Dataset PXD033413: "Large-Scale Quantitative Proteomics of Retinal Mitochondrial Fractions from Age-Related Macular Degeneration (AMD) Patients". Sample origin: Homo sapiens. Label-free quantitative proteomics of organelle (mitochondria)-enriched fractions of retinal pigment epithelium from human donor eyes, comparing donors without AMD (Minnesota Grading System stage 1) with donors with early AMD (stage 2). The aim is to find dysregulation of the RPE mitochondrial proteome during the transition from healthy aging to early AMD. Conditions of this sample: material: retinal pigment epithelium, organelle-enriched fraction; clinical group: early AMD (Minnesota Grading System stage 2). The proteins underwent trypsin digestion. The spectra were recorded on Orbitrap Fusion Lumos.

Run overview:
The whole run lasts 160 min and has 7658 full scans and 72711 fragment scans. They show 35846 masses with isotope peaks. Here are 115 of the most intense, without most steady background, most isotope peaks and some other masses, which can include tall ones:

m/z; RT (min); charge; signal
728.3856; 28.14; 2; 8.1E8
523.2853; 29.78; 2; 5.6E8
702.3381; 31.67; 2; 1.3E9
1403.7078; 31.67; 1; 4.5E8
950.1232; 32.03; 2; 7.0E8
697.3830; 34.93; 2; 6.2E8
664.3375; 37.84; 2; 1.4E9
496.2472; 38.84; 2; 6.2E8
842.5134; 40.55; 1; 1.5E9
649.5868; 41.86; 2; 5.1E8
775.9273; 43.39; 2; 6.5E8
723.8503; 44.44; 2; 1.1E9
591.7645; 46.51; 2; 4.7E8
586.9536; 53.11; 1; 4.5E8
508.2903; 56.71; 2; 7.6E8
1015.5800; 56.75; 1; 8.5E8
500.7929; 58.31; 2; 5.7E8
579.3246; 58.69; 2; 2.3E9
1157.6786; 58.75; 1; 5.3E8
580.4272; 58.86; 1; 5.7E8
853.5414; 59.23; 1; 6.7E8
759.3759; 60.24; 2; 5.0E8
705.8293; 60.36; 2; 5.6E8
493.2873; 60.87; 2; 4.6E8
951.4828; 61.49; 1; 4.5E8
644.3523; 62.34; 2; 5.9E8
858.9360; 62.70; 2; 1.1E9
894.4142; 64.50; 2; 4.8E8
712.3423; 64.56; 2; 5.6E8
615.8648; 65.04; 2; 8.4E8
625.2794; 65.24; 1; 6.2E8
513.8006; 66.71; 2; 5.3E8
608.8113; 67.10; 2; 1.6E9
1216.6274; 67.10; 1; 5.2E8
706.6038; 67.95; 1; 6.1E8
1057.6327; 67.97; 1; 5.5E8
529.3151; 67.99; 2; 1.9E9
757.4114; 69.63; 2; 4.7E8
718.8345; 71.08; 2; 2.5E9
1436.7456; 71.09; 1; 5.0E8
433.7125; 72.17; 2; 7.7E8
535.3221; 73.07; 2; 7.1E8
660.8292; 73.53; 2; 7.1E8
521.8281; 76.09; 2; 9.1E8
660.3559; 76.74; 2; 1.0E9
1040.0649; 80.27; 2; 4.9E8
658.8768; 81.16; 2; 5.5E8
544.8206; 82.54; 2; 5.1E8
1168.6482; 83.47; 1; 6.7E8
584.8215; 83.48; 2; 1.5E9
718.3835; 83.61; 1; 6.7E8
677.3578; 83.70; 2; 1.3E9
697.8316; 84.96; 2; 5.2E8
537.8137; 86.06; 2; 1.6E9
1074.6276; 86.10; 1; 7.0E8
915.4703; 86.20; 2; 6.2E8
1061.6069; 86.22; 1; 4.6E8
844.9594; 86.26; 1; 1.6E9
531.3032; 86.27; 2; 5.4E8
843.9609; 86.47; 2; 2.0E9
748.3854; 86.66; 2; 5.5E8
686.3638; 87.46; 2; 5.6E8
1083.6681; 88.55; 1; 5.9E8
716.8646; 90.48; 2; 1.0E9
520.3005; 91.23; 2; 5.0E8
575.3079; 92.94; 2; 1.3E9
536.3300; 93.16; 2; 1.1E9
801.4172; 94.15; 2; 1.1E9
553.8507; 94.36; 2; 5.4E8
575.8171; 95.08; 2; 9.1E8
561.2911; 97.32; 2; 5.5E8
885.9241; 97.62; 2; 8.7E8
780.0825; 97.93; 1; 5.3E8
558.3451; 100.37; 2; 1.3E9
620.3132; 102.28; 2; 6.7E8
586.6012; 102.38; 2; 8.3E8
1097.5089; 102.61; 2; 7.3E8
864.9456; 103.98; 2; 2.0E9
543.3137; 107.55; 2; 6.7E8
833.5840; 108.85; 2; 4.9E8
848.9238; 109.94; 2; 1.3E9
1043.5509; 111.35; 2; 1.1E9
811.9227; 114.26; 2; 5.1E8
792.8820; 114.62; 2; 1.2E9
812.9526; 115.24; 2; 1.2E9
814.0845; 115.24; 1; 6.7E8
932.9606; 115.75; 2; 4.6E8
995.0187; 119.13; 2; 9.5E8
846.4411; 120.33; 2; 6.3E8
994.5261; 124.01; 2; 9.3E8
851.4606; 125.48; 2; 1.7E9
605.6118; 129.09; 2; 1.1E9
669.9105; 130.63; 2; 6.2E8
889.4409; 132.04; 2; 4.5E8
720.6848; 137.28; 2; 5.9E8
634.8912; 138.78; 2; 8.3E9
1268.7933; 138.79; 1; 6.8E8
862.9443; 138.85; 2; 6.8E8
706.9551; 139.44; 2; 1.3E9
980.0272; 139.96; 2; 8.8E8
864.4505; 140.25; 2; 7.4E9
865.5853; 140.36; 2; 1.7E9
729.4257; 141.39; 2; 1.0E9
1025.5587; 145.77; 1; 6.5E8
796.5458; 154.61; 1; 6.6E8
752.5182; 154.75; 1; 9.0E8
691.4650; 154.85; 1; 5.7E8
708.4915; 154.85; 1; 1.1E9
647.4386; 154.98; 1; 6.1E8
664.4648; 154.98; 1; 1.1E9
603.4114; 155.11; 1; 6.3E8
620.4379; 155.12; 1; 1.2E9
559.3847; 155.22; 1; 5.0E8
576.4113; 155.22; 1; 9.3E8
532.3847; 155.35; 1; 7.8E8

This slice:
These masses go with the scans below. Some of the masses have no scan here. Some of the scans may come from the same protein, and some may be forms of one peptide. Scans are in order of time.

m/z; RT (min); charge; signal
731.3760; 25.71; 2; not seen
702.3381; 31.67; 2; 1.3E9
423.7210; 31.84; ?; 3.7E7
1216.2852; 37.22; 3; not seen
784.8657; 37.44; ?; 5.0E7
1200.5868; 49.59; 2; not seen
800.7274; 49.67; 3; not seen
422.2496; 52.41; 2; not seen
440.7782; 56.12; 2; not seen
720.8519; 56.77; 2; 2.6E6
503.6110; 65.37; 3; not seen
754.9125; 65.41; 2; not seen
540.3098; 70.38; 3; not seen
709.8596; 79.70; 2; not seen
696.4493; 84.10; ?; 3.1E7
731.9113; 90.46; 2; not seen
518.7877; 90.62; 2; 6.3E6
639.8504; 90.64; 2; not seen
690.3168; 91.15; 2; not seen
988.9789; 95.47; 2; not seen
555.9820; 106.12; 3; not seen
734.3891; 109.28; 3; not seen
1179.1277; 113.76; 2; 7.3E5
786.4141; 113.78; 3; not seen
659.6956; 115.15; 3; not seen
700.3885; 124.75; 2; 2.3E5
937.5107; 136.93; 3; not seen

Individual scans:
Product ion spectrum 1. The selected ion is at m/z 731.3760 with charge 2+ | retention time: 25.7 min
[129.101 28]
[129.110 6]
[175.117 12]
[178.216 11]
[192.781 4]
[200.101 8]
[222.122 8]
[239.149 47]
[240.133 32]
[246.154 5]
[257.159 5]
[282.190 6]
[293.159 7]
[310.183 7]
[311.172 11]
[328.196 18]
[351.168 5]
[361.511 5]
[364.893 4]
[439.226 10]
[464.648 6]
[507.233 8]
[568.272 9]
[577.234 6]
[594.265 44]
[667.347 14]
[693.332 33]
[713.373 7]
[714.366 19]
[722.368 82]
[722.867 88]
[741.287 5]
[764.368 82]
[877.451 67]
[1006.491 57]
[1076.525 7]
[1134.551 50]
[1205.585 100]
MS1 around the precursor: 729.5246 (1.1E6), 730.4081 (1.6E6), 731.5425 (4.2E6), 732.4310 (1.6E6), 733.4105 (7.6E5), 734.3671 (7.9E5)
Putative peptide: QKAQELAVSTC(+57.02)AR
Confidence: 0.99
Source protein: Regulator of G-protein signaling 9-binding protein (RGS9BP, Q6ZS82)
Assignments: 175.117 = y1, 200.101 = int(AQ), 239.149 = b2-H2O, 240.133 = b2-NH3, 246.154 = y2, 257.159 = b2, 310.183 = b3-H2O, 311.172 = b3-NH3, 328.196 = b3, 439.226 = y8^2, 507.233 = y4, 568.272 = b5-NH3, 577.234 = y5-NH3, 594.265 = y5, 667.347 = y12^2, 693.332 = y6, 722.368 = p-H2O^2, 722.867 = p-NH3^2, 764.368 = y7, 877.451 = y8, 1006.491 = y9, 1134.551 = y10, 1205.585 = y11

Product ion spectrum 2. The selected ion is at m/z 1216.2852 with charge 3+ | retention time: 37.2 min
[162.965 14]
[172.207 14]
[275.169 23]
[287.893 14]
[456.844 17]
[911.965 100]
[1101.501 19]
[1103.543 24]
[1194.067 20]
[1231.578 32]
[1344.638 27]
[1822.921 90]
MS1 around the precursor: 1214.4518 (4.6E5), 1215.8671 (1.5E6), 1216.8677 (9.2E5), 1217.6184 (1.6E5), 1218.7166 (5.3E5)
Putative peptide: VSYALLFGDYLPQNIQAAREMFEKLTEEGSPK picked at isotope +2
Confidence: 0.55
Source protein: Protein sel-1 homolog 1 (SEL1L, Q9UBV2), if the peptide is right
Assignments: 911.965 = y16^2, 1822.921 = b16

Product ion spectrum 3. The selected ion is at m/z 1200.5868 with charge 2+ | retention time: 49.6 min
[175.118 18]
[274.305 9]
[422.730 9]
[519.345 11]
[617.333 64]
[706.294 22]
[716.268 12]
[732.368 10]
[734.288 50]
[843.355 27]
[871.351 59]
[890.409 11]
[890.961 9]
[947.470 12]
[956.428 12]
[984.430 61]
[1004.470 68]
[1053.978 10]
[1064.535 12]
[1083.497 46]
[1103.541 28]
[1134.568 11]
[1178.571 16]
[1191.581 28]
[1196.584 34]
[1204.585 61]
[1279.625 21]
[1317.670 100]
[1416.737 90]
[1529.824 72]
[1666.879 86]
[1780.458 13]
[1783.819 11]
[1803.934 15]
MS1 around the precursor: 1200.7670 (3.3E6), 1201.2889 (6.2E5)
Putative peptide: TTAC(+57.02)YHHLVLTVGGSADSQNLR
Confidence: 0.99
Source protein: Regulator of G-protein signaling 9-binding protein (RGS9BP, Q6ZS82)
Assignments: 175.118 = y1, 617.333 = y5, 706.294 = a6, 734.288 = b6, 843.355 = a7, 871.351 = b7, 984.430 = b8, 1004.470 = y10, 1083.497 = b9, 1103.541 = y11, 1178.571 = b10-H2O, 1191.581 = p-H2O^2, 1196.584 = b10, 1204.585 = y12, 1279.625 = b11-H2O, 1317.670 = y13, 1416.737 = y14, 1529.824 = y15, 1666.879 = y16, 1783.819 = b17, 1803.934 = y17

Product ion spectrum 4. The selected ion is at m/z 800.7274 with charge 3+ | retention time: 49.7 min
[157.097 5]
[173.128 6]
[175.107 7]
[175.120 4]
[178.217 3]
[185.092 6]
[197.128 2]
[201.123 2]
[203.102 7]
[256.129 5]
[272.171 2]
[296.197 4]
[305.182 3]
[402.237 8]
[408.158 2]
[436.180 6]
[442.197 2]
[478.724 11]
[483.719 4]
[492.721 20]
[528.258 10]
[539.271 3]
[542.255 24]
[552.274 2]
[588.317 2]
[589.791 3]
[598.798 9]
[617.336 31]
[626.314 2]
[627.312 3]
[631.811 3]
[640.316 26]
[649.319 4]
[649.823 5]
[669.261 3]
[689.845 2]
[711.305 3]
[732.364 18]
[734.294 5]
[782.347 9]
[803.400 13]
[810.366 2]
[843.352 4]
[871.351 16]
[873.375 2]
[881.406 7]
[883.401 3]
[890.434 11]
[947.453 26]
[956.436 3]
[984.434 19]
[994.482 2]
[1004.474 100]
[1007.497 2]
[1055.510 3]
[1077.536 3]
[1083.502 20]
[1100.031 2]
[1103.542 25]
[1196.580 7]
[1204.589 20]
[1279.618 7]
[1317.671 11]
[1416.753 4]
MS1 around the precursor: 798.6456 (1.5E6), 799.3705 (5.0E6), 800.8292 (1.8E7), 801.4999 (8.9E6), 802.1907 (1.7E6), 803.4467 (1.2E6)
The same neutral mass as scan 3, in a different charge state and at about the same time. Shared peaks include scan 3's b10, y1, y5, y10, y11, y12, y13 and y14.
Putative peptide: TTAC(+57.02)YHHLVLTVGGSADSQNLR
Confidence: 0.99
Source protein: Regulator of G-protein signaling 9-binding protein (RGS9BP, Q6ZS82)
Assignments: 157.097 = int(VG), 173.128 = int(TV-CO), 175.107 = a2, 175.120 = y1, 185.092 = b2-H2O, 201.123 = int(TV), 203.102 = b2, 256.129 = b3-H2O, 436.180 = b7^2, 483.719 = b8-H2O^2, 492.721 = b8^2, 542.255 = b9^2, 552.274 = y11^2, 589.791 = b10-H2O^2, 598.798 = b10^2, 617.336 = y5, 640.316 = b11-H2O^2, 649.319 = b11^2, 649.823 = b11^2 isotope, 689.845 = b12-H2O^2, 732.364 = y6, 734.294 = b6, 803.400 = y7, 843.352 = a7, 871.351 = b7, 890.434 = y8, 947.453 = y9, 956.436 = a8, 984.434 = b8, 1004.474 = y10, 1055.510 = y19-NH3^2, 1083.502 = b9, 1103.542 = y11, 1196.580 = b10, 1204.589 = y12, 1279.618 = b11-H2O, 1317.671 = y13, 1416.753 = y14

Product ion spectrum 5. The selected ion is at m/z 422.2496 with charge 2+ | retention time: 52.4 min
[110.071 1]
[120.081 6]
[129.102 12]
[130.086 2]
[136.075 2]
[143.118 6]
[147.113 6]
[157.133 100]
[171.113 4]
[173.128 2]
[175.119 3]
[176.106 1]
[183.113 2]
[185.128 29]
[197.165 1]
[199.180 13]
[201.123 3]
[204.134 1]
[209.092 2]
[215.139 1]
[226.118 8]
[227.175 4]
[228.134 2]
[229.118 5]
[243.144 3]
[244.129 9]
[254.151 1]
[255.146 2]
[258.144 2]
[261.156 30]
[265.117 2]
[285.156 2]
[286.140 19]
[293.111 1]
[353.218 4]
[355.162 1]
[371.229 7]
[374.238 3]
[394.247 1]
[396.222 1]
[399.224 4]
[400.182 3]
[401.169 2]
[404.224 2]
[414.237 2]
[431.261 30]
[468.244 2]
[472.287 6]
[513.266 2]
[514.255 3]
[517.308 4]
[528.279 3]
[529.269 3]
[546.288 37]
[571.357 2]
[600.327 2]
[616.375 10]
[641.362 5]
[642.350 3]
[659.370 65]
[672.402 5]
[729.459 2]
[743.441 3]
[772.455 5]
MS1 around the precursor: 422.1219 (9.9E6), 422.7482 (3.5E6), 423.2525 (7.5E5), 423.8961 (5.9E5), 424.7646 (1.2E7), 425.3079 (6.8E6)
Putative peptide: ALLDGLNK
Confidence: 0.99
Source protein: Regulator of G-protein signaling 9-binding protein (RGS9BP, Q6ZS82)
Assignments: 129.102 = y1-H2O, 130.086 = y1-NH3, 143.118 = int(GL-CO), 147.113 = y1, 157.133 = a2, 171.113 = int(GL), 185.128 = b2, 199.180 = int(LL-CO), 201.123 = int(LD-CO), 227.175 = int(LL), 228.134 = int(LN), 229.118 = int(LD), 243.144 = y2-H2O, 244.129 = y2-NH3, 261.156 = y2, 285.156 = int(GLN), 286.140 = int(LDG), 374.238 = y3, 399.224 = int(LLDG), 400.182 = int(DGLN), 414.237 = y4-NH3, 431.261 = y4, 528.279 = y5-H2O, 546.288 = y5, 641.362 = y6-H2O, 642.350 = y6-NH3, 659.370 = y6, 772.455 = y7

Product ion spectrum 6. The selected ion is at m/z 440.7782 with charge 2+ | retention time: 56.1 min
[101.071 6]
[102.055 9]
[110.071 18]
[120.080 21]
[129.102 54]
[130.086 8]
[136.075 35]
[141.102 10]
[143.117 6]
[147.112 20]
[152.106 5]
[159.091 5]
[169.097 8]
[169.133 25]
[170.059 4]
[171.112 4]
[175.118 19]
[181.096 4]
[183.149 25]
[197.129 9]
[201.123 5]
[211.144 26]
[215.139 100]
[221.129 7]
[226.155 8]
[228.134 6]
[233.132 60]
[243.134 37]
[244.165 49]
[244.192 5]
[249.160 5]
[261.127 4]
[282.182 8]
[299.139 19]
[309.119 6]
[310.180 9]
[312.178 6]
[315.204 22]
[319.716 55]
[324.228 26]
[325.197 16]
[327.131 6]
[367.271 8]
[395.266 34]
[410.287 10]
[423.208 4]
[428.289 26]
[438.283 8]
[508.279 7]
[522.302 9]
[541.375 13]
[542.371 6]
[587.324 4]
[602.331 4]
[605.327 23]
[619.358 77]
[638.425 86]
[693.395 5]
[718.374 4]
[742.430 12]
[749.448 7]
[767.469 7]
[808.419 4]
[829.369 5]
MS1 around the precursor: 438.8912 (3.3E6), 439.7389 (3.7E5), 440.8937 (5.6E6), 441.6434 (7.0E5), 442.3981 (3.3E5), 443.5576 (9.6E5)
Putative peptide: LEPLLAPK
Confidence: 0.99
Source protein: Membrane-associated phosphatidylinositol transfer protein 1 (PITPNM1, O00562)
Assignments: 102.055 = imm. E, 129.102 = y1-H2O, 130.086 = y1-NH3, 147.112 = y1, 215.139 = a2, 226.155 = y2-H2O, 243.134 = b2, 244.165 = y2, 282.182 = int(LAP), 315.204 = y3, 319.716 = y6^2, 324.228 = int(PLL), 395.266 = int(PLLA), 428.289 = y4, 541.375 = y5, 638.425 = y6, 749.448 = y7-H2O, 767.469 = y7

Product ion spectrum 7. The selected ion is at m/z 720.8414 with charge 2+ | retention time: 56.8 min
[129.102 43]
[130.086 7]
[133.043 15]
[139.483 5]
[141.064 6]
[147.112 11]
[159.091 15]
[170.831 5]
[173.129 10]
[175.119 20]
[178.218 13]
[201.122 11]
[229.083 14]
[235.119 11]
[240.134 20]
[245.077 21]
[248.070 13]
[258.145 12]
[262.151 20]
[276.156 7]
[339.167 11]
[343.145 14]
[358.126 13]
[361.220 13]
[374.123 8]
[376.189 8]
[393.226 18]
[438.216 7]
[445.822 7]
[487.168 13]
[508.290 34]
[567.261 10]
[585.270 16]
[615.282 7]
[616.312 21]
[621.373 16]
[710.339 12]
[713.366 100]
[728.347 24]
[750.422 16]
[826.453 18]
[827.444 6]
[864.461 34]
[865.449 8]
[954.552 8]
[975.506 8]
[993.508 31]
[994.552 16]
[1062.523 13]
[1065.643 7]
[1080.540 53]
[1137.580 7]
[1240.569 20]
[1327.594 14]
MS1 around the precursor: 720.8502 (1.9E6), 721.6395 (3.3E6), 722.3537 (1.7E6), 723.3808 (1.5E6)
Putative peptide: LSC(+57.02)SENELFVSR
Confidence: 0.99
Source protein: FERM and PDZ domain-containing protein 2 (FRMPD2, Q68DX3)
Assignments: 133.043 = imm. C(cam), 173.129 = a2, 175.119 = y1, 201.122 = b2, 262.151 = y2, 343.145 = b3-H2O, 361.220 = y3, 508.290 = y4, 621.373 = y5, 750.422 = y6, 864.461 = y7, 975.506 = y8-H2O, 993.508 = y8, 1062.523 = y9-H2O, 1080.540 = y9, 1240.569 = y10, 1327.594 = y11

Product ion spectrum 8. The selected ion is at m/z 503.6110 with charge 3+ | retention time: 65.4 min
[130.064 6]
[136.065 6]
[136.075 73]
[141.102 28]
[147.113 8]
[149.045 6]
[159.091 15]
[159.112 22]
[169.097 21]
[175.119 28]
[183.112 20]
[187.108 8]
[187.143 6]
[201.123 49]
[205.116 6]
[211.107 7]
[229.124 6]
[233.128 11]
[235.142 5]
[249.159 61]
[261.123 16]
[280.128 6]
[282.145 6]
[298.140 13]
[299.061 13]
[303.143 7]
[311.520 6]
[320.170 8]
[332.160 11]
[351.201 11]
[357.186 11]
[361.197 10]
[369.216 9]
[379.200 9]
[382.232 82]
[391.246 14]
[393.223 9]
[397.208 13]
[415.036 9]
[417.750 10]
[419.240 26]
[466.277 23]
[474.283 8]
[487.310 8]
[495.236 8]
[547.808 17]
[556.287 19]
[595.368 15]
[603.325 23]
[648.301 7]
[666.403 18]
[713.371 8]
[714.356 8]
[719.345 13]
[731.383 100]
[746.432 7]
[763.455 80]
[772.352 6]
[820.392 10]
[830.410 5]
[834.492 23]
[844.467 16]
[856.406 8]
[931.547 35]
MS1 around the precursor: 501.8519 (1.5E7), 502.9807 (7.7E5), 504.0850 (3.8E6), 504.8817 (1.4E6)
Putative peptide: EVSVYPAPAGLHIR
Confidence: 0.99
Source protein: FERM and PDZ domain-containing protein 2 (FRMPD2, Q68DX3)
Assignments: 136.075 = imm. Y, 141.102 = int(PA-CO), 159.112 = int(VS-CO), 169.097 = int(PA), 175.119 = y1, 187.108 = int(VS), 201.123 = a2, 211.107 = b2-H2O, 233.128 = int(YP-CO), 261.123 = int(YP), 298.140 = b3-H2O, 332.160 = int(YPA), 382.232 = y7^2, 397.208 = b4-H2O, 417.750 = y8^2, 466.277 = y9^2, 547.808 = y10^2, 595.368 = y5, 666.403 = y6, 746.432 = y7-NH3, 763.455 = y7, 834.492 = y8, 931.547 = y9
Likely co-fragmented peptide: YIQELWR/2 at m/z 504.27, with 361.197 = y2, 474.283 = y3, 603.325 = y4, 731.383 = y5, 844.467 = y6

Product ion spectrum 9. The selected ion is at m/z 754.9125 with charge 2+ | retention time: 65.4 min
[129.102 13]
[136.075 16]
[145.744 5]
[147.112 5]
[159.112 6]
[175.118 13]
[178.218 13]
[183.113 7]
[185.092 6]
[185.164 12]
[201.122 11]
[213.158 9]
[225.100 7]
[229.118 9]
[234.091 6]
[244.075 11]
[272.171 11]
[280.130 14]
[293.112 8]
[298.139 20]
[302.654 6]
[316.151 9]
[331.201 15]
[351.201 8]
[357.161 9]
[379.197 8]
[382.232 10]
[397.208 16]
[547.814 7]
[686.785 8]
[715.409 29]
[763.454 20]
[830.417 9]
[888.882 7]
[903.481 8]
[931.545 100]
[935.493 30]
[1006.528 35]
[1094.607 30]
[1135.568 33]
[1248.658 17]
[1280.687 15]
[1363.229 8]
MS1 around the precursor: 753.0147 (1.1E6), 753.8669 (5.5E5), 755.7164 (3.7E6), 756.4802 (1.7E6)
Same neutral mass as scan 8, at another charge and at about the same time. The peaks in common include scan 8's y1, y7, y7^2, y9 and y10^2.
Putative peptide: EVSVYPAPAGLHIR
Confidence: 0.90
Source protein: FERM and PDZ domain-containing protein 2 (FRMPD2, Q68DX3)
Assignments: 136.075 = imm. Y, 175.118 = y1, 201.122 = a2, 229.118 = b2, 298.139 = b3-H2O, 316.151 = b3, 382.232 = y7^2, 397.208 = b4-H2O, 547.814 = y10^2, 763.454 = y7, 931.545 = y9, 1094.607 = y10
Likely co-fragmented peptide: C(+57.02)TIEAGYPGVLSSR/2 at m/z 755.37, with 715.409 = y7, 935.493 = y9, 1006.528 = y10, 1135.568 = y11, 1248.658 = y12

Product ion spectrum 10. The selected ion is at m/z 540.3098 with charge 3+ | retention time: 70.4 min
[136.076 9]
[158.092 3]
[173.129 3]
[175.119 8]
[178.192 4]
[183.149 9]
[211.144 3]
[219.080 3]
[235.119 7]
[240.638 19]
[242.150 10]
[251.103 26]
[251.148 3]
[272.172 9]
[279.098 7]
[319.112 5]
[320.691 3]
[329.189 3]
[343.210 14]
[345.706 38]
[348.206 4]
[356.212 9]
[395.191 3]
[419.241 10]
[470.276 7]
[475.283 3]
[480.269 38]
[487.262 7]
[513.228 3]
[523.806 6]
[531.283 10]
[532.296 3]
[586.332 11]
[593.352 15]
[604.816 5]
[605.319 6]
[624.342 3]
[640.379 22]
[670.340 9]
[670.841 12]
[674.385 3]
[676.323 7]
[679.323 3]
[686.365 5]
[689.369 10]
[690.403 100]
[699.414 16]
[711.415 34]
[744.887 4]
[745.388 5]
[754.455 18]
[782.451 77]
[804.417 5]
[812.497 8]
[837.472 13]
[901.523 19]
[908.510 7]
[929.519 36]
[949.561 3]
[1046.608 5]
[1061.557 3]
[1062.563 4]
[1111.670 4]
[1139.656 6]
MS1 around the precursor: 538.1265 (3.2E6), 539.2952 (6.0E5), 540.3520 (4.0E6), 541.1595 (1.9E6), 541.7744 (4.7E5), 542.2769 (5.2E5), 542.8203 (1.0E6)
Putative peptide: RALELGAAFPLHAPR
Confidence: 0.99
Source protein: Regulator of G-protein signaling 9-binding protein (RGS9BP, Q6ZS82)
Assignments: 158.092 = y1-NH3, 175.119 = y1, 183.149 = int(PL-CO), 211.144 = int(PL), 240.638 = y4^2, 272.172 = y2, 320.691 = b6^2, 343.210 = y3, 345.706 = y6^2, 348.206 = int(PLH), 356.212 = b7^2, 419.241 = y7^2, 470.276 = b4, 480.269 = y4, 593.352 = y5, 640.379 = b6, 674.385 = b13^2, 690.403 = y6, 711.415 = b7, 754.455 = a8, 782.451 = b8, 837.472 = y7, 901.523 = a9, 908.510 = y8, 929.519 = b9, 1111.670 = a11, 1139.656 = b11
Likely co-fragmented peptide: LQMEAPHIIVGTPGR/3 at m/z 540.29, with 242.150 = b2, 487.262 = y5, 586.332 = y6, 699.414 = y7, 812.497 = y8, 949.561 = y9, 1046.608 = y10

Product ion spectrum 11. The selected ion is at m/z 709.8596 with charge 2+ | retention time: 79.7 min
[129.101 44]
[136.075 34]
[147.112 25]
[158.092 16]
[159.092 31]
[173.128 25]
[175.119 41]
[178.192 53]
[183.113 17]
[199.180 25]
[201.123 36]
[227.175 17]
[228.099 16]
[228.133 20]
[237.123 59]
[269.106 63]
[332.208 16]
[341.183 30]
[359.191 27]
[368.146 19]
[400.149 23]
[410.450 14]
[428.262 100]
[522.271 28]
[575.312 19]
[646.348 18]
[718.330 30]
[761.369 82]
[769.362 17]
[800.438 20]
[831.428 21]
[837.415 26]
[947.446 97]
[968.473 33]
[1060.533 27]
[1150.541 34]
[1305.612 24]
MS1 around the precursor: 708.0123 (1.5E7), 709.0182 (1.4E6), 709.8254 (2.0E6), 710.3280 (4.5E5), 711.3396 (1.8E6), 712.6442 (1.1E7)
Putative peptide: LSSALWGEDAELK
Confidence: 0.99
Source protein: FERM and PDZ domain-containing protein 2 (FRMPD2, Q68DX3)
Assignments: 129.101 = y1-H2O, 147.112 = y1, 159.092 = imm. W, 173.128 = a2, 183.113 = b2-H2O, 201.123 = b2, 341.183 = b4-H2O, 359.191 = b4, 575.312 = y5, 761.369 = y7, 947.446 = y8, 1060.533 = y9, 1305.612 = y12

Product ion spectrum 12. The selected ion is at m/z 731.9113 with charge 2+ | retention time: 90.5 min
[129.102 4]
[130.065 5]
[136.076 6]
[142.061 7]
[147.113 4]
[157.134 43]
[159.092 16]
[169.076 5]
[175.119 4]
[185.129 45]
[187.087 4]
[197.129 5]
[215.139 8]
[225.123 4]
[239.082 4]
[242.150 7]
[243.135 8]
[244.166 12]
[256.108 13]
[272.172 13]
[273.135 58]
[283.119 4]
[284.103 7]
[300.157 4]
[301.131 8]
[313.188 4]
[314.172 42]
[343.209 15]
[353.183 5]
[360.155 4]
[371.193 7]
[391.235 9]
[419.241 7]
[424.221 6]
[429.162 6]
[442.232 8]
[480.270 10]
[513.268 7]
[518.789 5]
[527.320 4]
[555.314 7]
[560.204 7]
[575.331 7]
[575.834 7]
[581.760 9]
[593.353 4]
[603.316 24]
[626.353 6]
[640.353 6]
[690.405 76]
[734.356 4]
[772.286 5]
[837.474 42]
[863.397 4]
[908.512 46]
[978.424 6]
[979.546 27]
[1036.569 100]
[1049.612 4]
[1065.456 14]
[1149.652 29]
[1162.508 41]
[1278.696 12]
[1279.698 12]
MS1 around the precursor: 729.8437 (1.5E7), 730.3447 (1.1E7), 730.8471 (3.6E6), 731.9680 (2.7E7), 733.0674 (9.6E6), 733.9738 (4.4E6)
Relative to scan 10, the neutral mass is about 156.10 Da lighter. Recurring here: scan 10's y2, y3, y4, y5, y6, y7, y7^2 and y8. Moved by the same mass: that scan's b4 to 314.172 (b3 here), b7 to 555.314 (b6 here), b8 to 626.353 (b7 here).
Putative peptide: ALELGAAFPLHAPR
Confidence: 0.99
Source protein: Regulator of G-protein signaling 9-binding protein (RGS9BP, Q6ZS82)
Assignments: 157.134 = a2, 175.119 = y1, 185.129 = b2, 215.139 = int(LE-CO), 225.123 = int(LE-H2O), 242.150 = int(LGA), 243.135 = int(LE), 272.172 = y2, 300.157 = int(ELG), 313.188 = int(LGAA), 314.172 = b3, 343.209 = y3, 371.193 = int(ELGA), 419.241 = y7^2, 480.270 = y4, 518.789 = y10^2, 527.320 = a6, 555.314 = b6, 575.331 = y11^2, 575.834 = y11^2 isotope, 593.353 = y5, 626.353 = b7, 690.405 = y6, 837.474 = y7, 908.512 = y8, 979.546 = y9, 1036.569 = y10, 1149.652 = y11, 1278.696 = y12, 1279.698 = y12 isotope

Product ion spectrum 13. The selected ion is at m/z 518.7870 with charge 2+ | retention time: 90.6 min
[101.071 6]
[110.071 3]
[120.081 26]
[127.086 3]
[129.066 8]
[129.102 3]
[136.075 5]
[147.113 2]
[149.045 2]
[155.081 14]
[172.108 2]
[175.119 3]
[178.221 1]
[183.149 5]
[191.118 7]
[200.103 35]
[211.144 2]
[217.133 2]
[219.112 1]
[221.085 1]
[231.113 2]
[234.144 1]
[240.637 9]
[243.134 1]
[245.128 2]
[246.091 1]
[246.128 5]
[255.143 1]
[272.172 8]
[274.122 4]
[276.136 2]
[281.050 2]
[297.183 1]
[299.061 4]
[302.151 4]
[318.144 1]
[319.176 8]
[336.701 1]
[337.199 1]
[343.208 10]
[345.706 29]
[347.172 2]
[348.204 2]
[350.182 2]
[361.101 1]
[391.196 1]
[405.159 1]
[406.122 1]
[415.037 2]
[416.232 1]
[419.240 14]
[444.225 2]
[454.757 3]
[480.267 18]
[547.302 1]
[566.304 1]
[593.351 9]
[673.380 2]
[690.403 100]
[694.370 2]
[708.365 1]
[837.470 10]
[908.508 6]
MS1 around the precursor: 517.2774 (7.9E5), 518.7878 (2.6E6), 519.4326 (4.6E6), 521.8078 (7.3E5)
Against scan 12, the neutral mass is about 426.25 Da lighter. Shared peaks include that scan's y2, y3, y4, y5, y6, y7, y7^2 and y8. Moved by the same mass: scan 12's b6 to 129.066 (b2 here), b7 to 200.103 (b3 here).
Putative peptide: GAAFPLHAPR
Confidence: 0.99
Source protein: Regulator of G-protein signaling 9-binding protein (RGS9BP, Q6ZS82)
Assignments: 101.071 = a2, 110.071 = imm. H, 120.081 = imm. F, 129.066 = b2, 172.108 = a3, 175.119 = y1, 183.149 = int(PL-CO), 191.118 = int(AF-CO), 200.103 = b3, 211.144 = int(PL), 217.133 = int(FP-CO), 219.112 = int(AF), 245.128 = int(FP), 255.143 = y2-NH3, 272.172 = y2, 297.183 = y5^2, 319.176 = a4, 343.208 = y3, 345.706 = y6^2, 347.172 = b4, 348.204 = int(PLH), 416.232 = a5, 419.240 = y7^2, 444.225 = b5, 454.757 = y8^2, 480.267 = y4, 593.351 = y5, 673.380 = y6-NH3, 690.403 = y6, 694.370 = b7, 837.470 = y7, 908.508 = y8

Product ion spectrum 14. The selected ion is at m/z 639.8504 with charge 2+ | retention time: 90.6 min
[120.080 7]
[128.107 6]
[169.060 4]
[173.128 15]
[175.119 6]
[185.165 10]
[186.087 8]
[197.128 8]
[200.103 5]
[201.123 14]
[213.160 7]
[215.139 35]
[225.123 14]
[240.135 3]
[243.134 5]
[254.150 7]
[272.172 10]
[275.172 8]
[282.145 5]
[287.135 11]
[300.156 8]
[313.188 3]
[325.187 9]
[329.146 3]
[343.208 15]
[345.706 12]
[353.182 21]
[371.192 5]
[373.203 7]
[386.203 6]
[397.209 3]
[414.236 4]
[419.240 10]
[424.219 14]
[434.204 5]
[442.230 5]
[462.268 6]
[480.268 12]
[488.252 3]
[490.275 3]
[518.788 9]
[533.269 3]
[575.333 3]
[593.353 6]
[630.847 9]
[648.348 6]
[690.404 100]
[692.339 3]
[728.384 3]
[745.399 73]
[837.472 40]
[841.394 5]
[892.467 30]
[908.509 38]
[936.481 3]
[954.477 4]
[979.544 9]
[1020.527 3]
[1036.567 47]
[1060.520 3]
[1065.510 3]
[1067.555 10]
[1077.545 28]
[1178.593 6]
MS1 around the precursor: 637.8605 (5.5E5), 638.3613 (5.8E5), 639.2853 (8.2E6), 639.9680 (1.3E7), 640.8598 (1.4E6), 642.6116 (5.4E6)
Compared with scan 12, this peptide measures about 184.12 Da lighter. Recurring here: that scan's y6, y7, y7^2, y8, y9, y10, y10^2 and y11^2. Moved by the same mass: scan 12's b6 to 371.192 (b4 here), b7 to 442.230 (b5 here).
Putative peptide: ELGAAFPLHAPR
Confidence: 0.99
Source protein: Regulator of G-protein signaling 9-binding protein (RGS9BP, Q6ZS82)
Assignments: 120.080 = imm. F, 175.119 = y1, 200.103 = int(GAA), 215.139 = a2, 225.123 = b2-H2O, 243.134 = b2, 272.172 = y2, 282.145 = b3-H2O, 300.156 = b3, 313.188 = int(LGAA), 343.208 = y3, 345.706 = y6^2, 353.182 = b4-H2O, 371.192 = b4, 414.236 = a5, 419.240 = y7^2, 424.219 = b5-H2O, 442.230 = b5, 480.268 = y4, 490.275 = y9^2, 518.788 = y10^2, 575.333 = y11^2, 593.353 = y5, 630.847 = p-H2O^2, 690.404 = y6, 837.472 = y7, 908.509 = y8, 979.544 = y9, 1036.567 = y10

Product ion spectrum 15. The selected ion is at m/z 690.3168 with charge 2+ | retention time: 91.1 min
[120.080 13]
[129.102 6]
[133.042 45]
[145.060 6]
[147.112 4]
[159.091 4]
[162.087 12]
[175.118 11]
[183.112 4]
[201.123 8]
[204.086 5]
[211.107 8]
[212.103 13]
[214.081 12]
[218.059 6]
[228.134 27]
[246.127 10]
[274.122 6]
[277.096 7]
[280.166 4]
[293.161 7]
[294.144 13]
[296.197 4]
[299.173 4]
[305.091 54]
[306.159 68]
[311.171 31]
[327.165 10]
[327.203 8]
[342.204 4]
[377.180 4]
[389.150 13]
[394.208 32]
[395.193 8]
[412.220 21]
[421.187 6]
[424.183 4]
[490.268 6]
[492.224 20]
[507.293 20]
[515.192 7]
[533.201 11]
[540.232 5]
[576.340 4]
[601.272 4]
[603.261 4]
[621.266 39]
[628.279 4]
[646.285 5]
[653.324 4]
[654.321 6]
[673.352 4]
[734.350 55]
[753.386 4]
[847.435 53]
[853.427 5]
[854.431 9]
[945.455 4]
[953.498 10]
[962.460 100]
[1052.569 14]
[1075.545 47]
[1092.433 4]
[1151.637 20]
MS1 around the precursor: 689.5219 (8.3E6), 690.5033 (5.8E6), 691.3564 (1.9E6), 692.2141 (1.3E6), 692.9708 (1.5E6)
Putative peptide: SGC(+57.02)LDLLEADMR
Confidence: 0.99
Source protein: Regulator of G-protein signaling 9-binding protein (RGS9BP, Q6ZS82)
Assignments: 133.042 = imm. C(cam), 145.060 = b2, 175.118 = y1, 218.059 = int(GC(+57.02)), 246.127 = int(C(+57.02)L-CO), 274.122 = int(C(+57.02)L), 277.096 = a3, 305.091 = b3, 306.159 = y2, 342.204 = int(LDL), 389.150 = int(C(+57.02)LD), 421.187 = y3, 492.224 = y4, 515.192 = b5-H2O, 533.201 = b5, 603.261 = y5-H2O, 621.266 = y5, 628.279 = b6-H2O, 646.285 = b6, 734.350 = y6, 847.435 = y7, 962.460 = y8, 1075.545 = y9

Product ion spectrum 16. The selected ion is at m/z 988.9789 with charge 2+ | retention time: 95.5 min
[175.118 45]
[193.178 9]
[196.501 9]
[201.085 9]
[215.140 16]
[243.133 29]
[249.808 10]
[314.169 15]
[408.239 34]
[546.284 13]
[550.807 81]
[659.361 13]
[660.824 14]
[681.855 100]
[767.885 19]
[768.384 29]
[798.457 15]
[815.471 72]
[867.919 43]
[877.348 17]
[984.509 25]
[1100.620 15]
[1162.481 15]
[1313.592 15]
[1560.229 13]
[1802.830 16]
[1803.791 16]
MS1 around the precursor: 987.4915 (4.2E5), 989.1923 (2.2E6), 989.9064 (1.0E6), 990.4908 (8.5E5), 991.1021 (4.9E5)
Putative peptide: LEAEGDFDVADLRELER
Confidence: 0.99
Source protein: Regulator of G-protein signaling 9-binding protein (RGS9BP, Q6ZS82)
Assignments: 175.118 = y1, 201.085 = int(EA), 215.140 = a2, 243.133 = b2, 314.169 = b3, 546.284 = y4, 550.807 = y9^2, 681.855 = y11^2, 767.885 = y13^2, 768.384 = y13^2 isotope, 798.457 = y6-NH3, 815.471 = y6, 867.919 = y15^2, 877.348 = b8, 984.509 = y8-NH3, 1100.620 = y9, 1162.481 = b11, 1802.830 = b16

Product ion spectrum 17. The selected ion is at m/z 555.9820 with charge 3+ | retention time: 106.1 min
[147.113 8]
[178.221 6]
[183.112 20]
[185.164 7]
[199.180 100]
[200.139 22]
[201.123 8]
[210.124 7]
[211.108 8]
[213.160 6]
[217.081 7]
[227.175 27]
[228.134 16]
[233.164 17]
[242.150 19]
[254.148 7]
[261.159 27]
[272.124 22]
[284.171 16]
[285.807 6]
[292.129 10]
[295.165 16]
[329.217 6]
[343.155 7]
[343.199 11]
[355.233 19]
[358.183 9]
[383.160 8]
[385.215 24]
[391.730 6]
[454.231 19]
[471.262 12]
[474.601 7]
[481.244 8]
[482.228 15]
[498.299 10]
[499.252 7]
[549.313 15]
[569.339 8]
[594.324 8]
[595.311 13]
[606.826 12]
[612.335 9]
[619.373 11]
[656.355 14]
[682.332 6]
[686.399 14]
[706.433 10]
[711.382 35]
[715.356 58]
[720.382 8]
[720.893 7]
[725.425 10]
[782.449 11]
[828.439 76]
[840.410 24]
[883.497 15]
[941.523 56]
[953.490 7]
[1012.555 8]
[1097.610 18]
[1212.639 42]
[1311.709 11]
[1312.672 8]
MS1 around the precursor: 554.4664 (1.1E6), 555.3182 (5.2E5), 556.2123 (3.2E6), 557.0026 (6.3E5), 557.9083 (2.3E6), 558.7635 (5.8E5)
Putative peptide: LLQVDGVILC(+57.02)GLTHK
Confidence: 0.99
Source protein: FERM and PDZ domain-containing protein 2 (FRMPD2, Q68DX3) (or a close relative)
Assignments: 147.113 = y1, 185.164 = int(VI-CO), 199.180 = a2, 200.139 = int(QV-CO), 213.160 = int(VI), 227.175 = b2, 228.134 = int(QV), 242.150 = int(LQ), 272.124 = int(VDG), 284.171 = y2, 355.233 = b3, 358.183 = y6^2, 385.215 = y3, 471.262 = y8^2, 498.299 = y4, 549.313 = y10^2, 569.339 = b5, 606.826 = y11^2, 656.355 = y12^2, 711.382 = y13-H2O^2, 715.356 = y6, 720.382 = y13^2, 725.425 = b7, 828.439 = y7, 941.523 = y8, 1097.610 = y10, 1212.639 = y11, 1311.709 = y12

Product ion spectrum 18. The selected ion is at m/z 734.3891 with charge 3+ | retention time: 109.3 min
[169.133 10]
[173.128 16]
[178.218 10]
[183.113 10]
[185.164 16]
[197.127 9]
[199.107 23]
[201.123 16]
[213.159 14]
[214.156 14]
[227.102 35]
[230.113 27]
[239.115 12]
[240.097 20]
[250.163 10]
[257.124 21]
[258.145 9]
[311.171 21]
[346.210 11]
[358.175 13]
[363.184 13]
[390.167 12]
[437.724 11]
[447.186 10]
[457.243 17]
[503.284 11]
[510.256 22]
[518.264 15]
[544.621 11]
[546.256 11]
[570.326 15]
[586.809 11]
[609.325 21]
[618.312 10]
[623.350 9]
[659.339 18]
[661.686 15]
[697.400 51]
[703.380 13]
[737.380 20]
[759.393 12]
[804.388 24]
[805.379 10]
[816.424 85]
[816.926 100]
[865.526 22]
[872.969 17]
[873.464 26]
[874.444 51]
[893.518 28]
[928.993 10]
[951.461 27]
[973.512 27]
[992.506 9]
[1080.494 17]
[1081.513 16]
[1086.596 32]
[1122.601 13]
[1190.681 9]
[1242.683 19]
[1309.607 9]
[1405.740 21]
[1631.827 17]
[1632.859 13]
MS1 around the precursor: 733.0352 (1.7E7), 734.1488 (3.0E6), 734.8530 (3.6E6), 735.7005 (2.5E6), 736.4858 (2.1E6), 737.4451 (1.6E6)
Putative peptide: VTQQLPEYGVLVHQVFSEK
Confidence: 0.99
Source protein: FERM and PDZ domain-containing protein 2 (FRMPD2, Q68DX3)
Assignments: 173.128 = a2, 183.113 = b2-H2O, 201.123 = b2, 258.145 = y2-H2O, 311.171 = b3-H2O, 358.175 = int(TQQ), 363.184 = y3, 390.167 = int(PEY), 437.724 = y7^2, 447.186 = int(PEYG), 457.243 = b4, 510.256 = y4, 546.256 = int(PEYGV), 570.326 = b5, 609.325 = y5, 659.339 = int(PEYGVL), 703.380 = y12^2, 737.380 = y6, 759.393 = y13-NH3^2, 816.424 = y14^2, 816.926 = y14^2 isotope, 872.969 = y15^2, 873.464 = y15^2 isotope, 874.444 = y7, 973.512 = y8, 992.506 = y17-NH3^2, 1086.596 = y9, 1242.683 = y11, 1405.740 = y12, 1631.827 = y14
Likely co-fragmented peptide: LREQLGPVTQEFWDNLEK/3 at m/z 734.71, with 503.284 = y4, 618.312 = y5, 697.400 = b6, 804.388 = y6, 893.518 = b8, 951.461 = y7, 1080.494 = y8, 1309.607 = y10

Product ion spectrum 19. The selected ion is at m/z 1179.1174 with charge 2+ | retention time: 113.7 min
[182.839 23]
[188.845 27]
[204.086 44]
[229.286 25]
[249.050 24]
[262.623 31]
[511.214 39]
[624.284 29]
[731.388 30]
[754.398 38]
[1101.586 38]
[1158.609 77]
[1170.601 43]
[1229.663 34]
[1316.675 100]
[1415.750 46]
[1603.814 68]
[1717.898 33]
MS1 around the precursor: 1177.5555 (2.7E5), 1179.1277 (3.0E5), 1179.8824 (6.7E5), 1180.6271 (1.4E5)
Putative peptide: QAAGAELLSTVSAGPSSVVSLQER
Confidence: 0.90
Source protein: Regulator of G-protein signaling 9-binding protein (RGS9BP, Q6ZS82)
Assignments: 511.214 = b6-NH3, 754.398 = b8, 1101.586 = y10, 1158.609 = y11, 1170.601 = p-NH3^2, 1229.663 = y12, 1316.675 = y13, 1415.750 = y14, 1603.814 = y16

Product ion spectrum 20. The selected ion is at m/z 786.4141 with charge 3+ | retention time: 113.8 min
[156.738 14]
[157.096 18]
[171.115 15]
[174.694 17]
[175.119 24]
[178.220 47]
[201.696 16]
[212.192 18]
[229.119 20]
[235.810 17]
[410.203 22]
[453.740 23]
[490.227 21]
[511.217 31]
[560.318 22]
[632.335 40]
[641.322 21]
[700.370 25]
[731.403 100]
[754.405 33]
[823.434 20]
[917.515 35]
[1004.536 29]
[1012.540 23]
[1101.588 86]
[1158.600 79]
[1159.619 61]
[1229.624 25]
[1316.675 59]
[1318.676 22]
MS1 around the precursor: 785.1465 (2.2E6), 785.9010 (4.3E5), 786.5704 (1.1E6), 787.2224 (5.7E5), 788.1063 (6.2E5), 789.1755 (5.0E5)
The same neutral mass as scan 19, at another charge and at about the same time. Shared peaks include that scan's b8, y10, y11 and y13.
Putative peptide: QAAGAELLSTVSAGPSSVVSLQER
Confidence: 0.90
Source protein: Regulator of G-protein signaling 9-binding protein (RGS9BP, Q6ZS82)
Assignments: 175.119 = y1, 511.217 = b6-NH3, 632.335 = y5, 641.322 = b7, 731.403 = y6, 754.405 = b8, 823.434 = b9-H2O, 917.515 = y8, 1004.536 = y9, 1101.588 = y10, 1158.600 = y11, 1316.675 = y13

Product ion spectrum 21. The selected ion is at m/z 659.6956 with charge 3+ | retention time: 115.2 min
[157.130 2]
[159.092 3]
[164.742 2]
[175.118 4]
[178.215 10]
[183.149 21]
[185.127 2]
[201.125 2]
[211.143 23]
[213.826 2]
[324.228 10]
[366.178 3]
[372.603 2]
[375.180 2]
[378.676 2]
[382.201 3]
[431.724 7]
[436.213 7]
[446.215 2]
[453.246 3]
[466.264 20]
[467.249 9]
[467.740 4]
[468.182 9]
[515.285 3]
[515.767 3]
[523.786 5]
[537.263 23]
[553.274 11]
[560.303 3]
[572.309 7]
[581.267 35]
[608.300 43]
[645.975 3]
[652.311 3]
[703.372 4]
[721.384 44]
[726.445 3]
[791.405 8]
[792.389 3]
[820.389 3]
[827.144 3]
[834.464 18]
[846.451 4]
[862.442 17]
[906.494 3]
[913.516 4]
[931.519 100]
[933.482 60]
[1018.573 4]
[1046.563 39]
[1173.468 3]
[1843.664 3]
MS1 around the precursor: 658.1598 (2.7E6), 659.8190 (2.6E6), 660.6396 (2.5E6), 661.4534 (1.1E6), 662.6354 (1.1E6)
Putative peptide: SQDHIPLAALPLLATSSSR
Confidence: 0.99
Source protein: Membrane-associated phosphatidylinositol transfer protein 1 (PITPNM1, O00562)
Assignments: 175.118 = y1, 183.149 = int(IP-CO), 185.127 = int(LA), 211.143 = int(IP), 324.228 = int(IPL), 366.178 = int(DHI), 431.724 = b8^2, 436.213 = y4, 466.264 = y9^2, 468.182 = b4, 523.786 = b10^2, 537.263 = y5, 553.274 = a5, 572.309 = b11^2, 581.267 = b5, 608.300 = y6, 703.372 = y7-H2O, 721.384 = y7, 791.405 = b7, 834.464 = y8, 862.442 = b8, 913.516 = y9-H2O, 931.519 = y9, 933.482 = b9, 1018.573 = a10, 1046.563 = b10

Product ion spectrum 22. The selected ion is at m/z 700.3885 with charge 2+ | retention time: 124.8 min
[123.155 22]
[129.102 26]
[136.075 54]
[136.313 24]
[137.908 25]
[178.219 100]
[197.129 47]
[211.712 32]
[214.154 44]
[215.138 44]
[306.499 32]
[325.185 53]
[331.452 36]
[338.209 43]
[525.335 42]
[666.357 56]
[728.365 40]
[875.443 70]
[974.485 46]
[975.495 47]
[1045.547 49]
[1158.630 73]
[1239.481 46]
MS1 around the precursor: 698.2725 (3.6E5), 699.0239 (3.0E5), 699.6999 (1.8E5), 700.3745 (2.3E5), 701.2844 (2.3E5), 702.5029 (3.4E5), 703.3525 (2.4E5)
Putative peptide: QLLAVFGGYYIR
Confidence: 0.90
Source protein: Transmembrane protein 268 (TMEM268, Q5VZI3)
Assignments: 136.075 = imm. Y, 214.154 = a2, 338.209 = b3-NH3, 525.335 = b5, 728.365 = y6, 875.443 = y7, 1045.547 = y9, 1158.630 = y10

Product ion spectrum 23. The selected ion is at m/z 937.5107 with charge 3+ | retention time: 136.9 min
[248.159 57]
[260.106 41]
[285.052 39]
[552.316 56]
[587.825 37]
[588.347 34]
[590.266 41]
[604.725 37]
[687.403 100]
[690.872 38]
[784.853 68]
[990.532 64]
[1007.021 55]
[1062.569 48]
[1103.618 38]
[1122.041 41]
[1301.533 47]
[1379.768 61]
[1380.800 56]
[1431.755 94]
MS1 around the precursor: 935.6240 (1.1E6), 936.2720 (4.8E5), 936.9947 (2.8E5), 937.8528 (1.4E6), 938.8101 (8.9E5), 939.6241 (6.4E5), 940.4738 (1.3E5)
Putative peptide: FSRPEFILLAGEAPMTLHLPGSVVTK
Confidence: 0.60
Source protein: FERM and PDZ domain-containing protein 2 (FRMPD2, Q68DX3), if the peptide is right
Assignments: 248.159 = y2, 552.316 = b9^2, 587.825 = b10^2, 687.403 = y7, 990.532 = b8, 1062.569 = b19^2, 1103.618 = b9, 1379.768 = y13, 1431.755 = b13

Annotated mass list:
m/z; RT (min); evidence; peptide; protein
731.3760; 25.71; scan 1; QKAQELAVSTC(+57.02)AR; RGS9BP
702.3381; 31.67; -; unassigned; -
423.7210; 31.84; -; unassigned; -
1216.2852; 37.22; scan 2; VSYALLFGDYLPQNIQAAREMFEKLTEEGSPK picked at isotope +2 (uncertain); SEL1L, if the peptide is right
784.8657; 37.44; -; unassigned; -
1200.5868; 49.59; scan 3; TTAC(+57.02)YHHLVLTVGGSADSQNLR; RGS9BP
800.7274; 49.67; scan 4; TTAC(+57.02)YHHLVLTVGGSADSQNLR; RGS9BP
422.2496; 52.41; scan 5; ALLDGLNK; RGS9BP
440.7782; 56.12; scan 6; LEPLLAPK; PITPNM1
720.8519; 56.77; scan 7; LSC(+57.02)SENELFVSR; FRMPD2
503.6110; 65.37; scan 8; EVSVYPAPAGLHIR; FRMPD2
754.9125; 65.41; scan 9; EVSVYPAPAGLHIR; FRMPD2
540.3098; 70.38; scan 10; RALELGAAFPLHAPR; RGS9BP
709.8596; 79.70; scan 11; LSSALWGEDAELK; FRMPD2
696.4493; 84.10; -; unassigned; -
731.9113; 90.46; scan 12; ALELGAAFPLHAPR; RGS9BP
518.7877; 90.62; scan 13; GAAFPLHAPR; RGS9BP
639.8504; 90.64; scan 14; ELGAAFPLHAPR; RGS9BP
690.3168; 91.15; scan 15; SGC(+57.02)LDLLEADMR; RGS9BP
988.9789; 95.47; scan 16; LEAEGDFDVADLRELER; RGS9BP
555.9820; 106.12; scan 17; LLQVDGVILC(+57.02)GLTHK; FRMPD2 (or a close relative)
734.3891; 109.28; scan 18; VTQQLPEYGVLVHQVFSEK; FRMPD2
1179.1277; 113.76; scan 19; QAAGAELLSTVSAGPSSVVSLQER; RGS9BP
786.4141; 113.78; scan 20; QAAGAELLSTVSAGPSSVVSLQER; RGS9BP
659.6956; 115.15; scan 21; SQDHIPLAALPLLATSSSR; PITPNM1
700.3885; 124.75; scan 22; QLLAVFGGYYIR; TMEM268
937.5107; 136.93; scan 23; FSRPEFILLAGEAPMTLHLPGSVVTK (uncertain); FRMPD2, if the peptide is right

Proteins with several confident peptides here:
- Scans 1, 3, 4, 5, 10, 12, 13, 14, 15, 16, 19 and 20: 10 peptides of Regulator of G-protein signaling 9-binding protein (RGS9BP, Q6ZS82). These scans cover residues 8-37, 45-57, 83-109, 136-152 and 179-202 of its 235 residues.
- Scans 6 and 21: 2 peptides of Membrane-associated phosphatidylinositol transfer protein 1 (PITPNM1, O00562). These scans cover residues 509-527 and 740-747 of its 1244 residues.
- Scans 7, 8, 9, 11, 17 and 18: 5 peptides of FERM and PDZ domain-containing protein 2 (FRMPD2, Q68DX3). These scans cover residues 164-177, 522-534, 538-556, 679-690 and 1000-1014 of its 1309 residues. 1 of the peptides could also come from a close relative. Scan 23 may belong here too.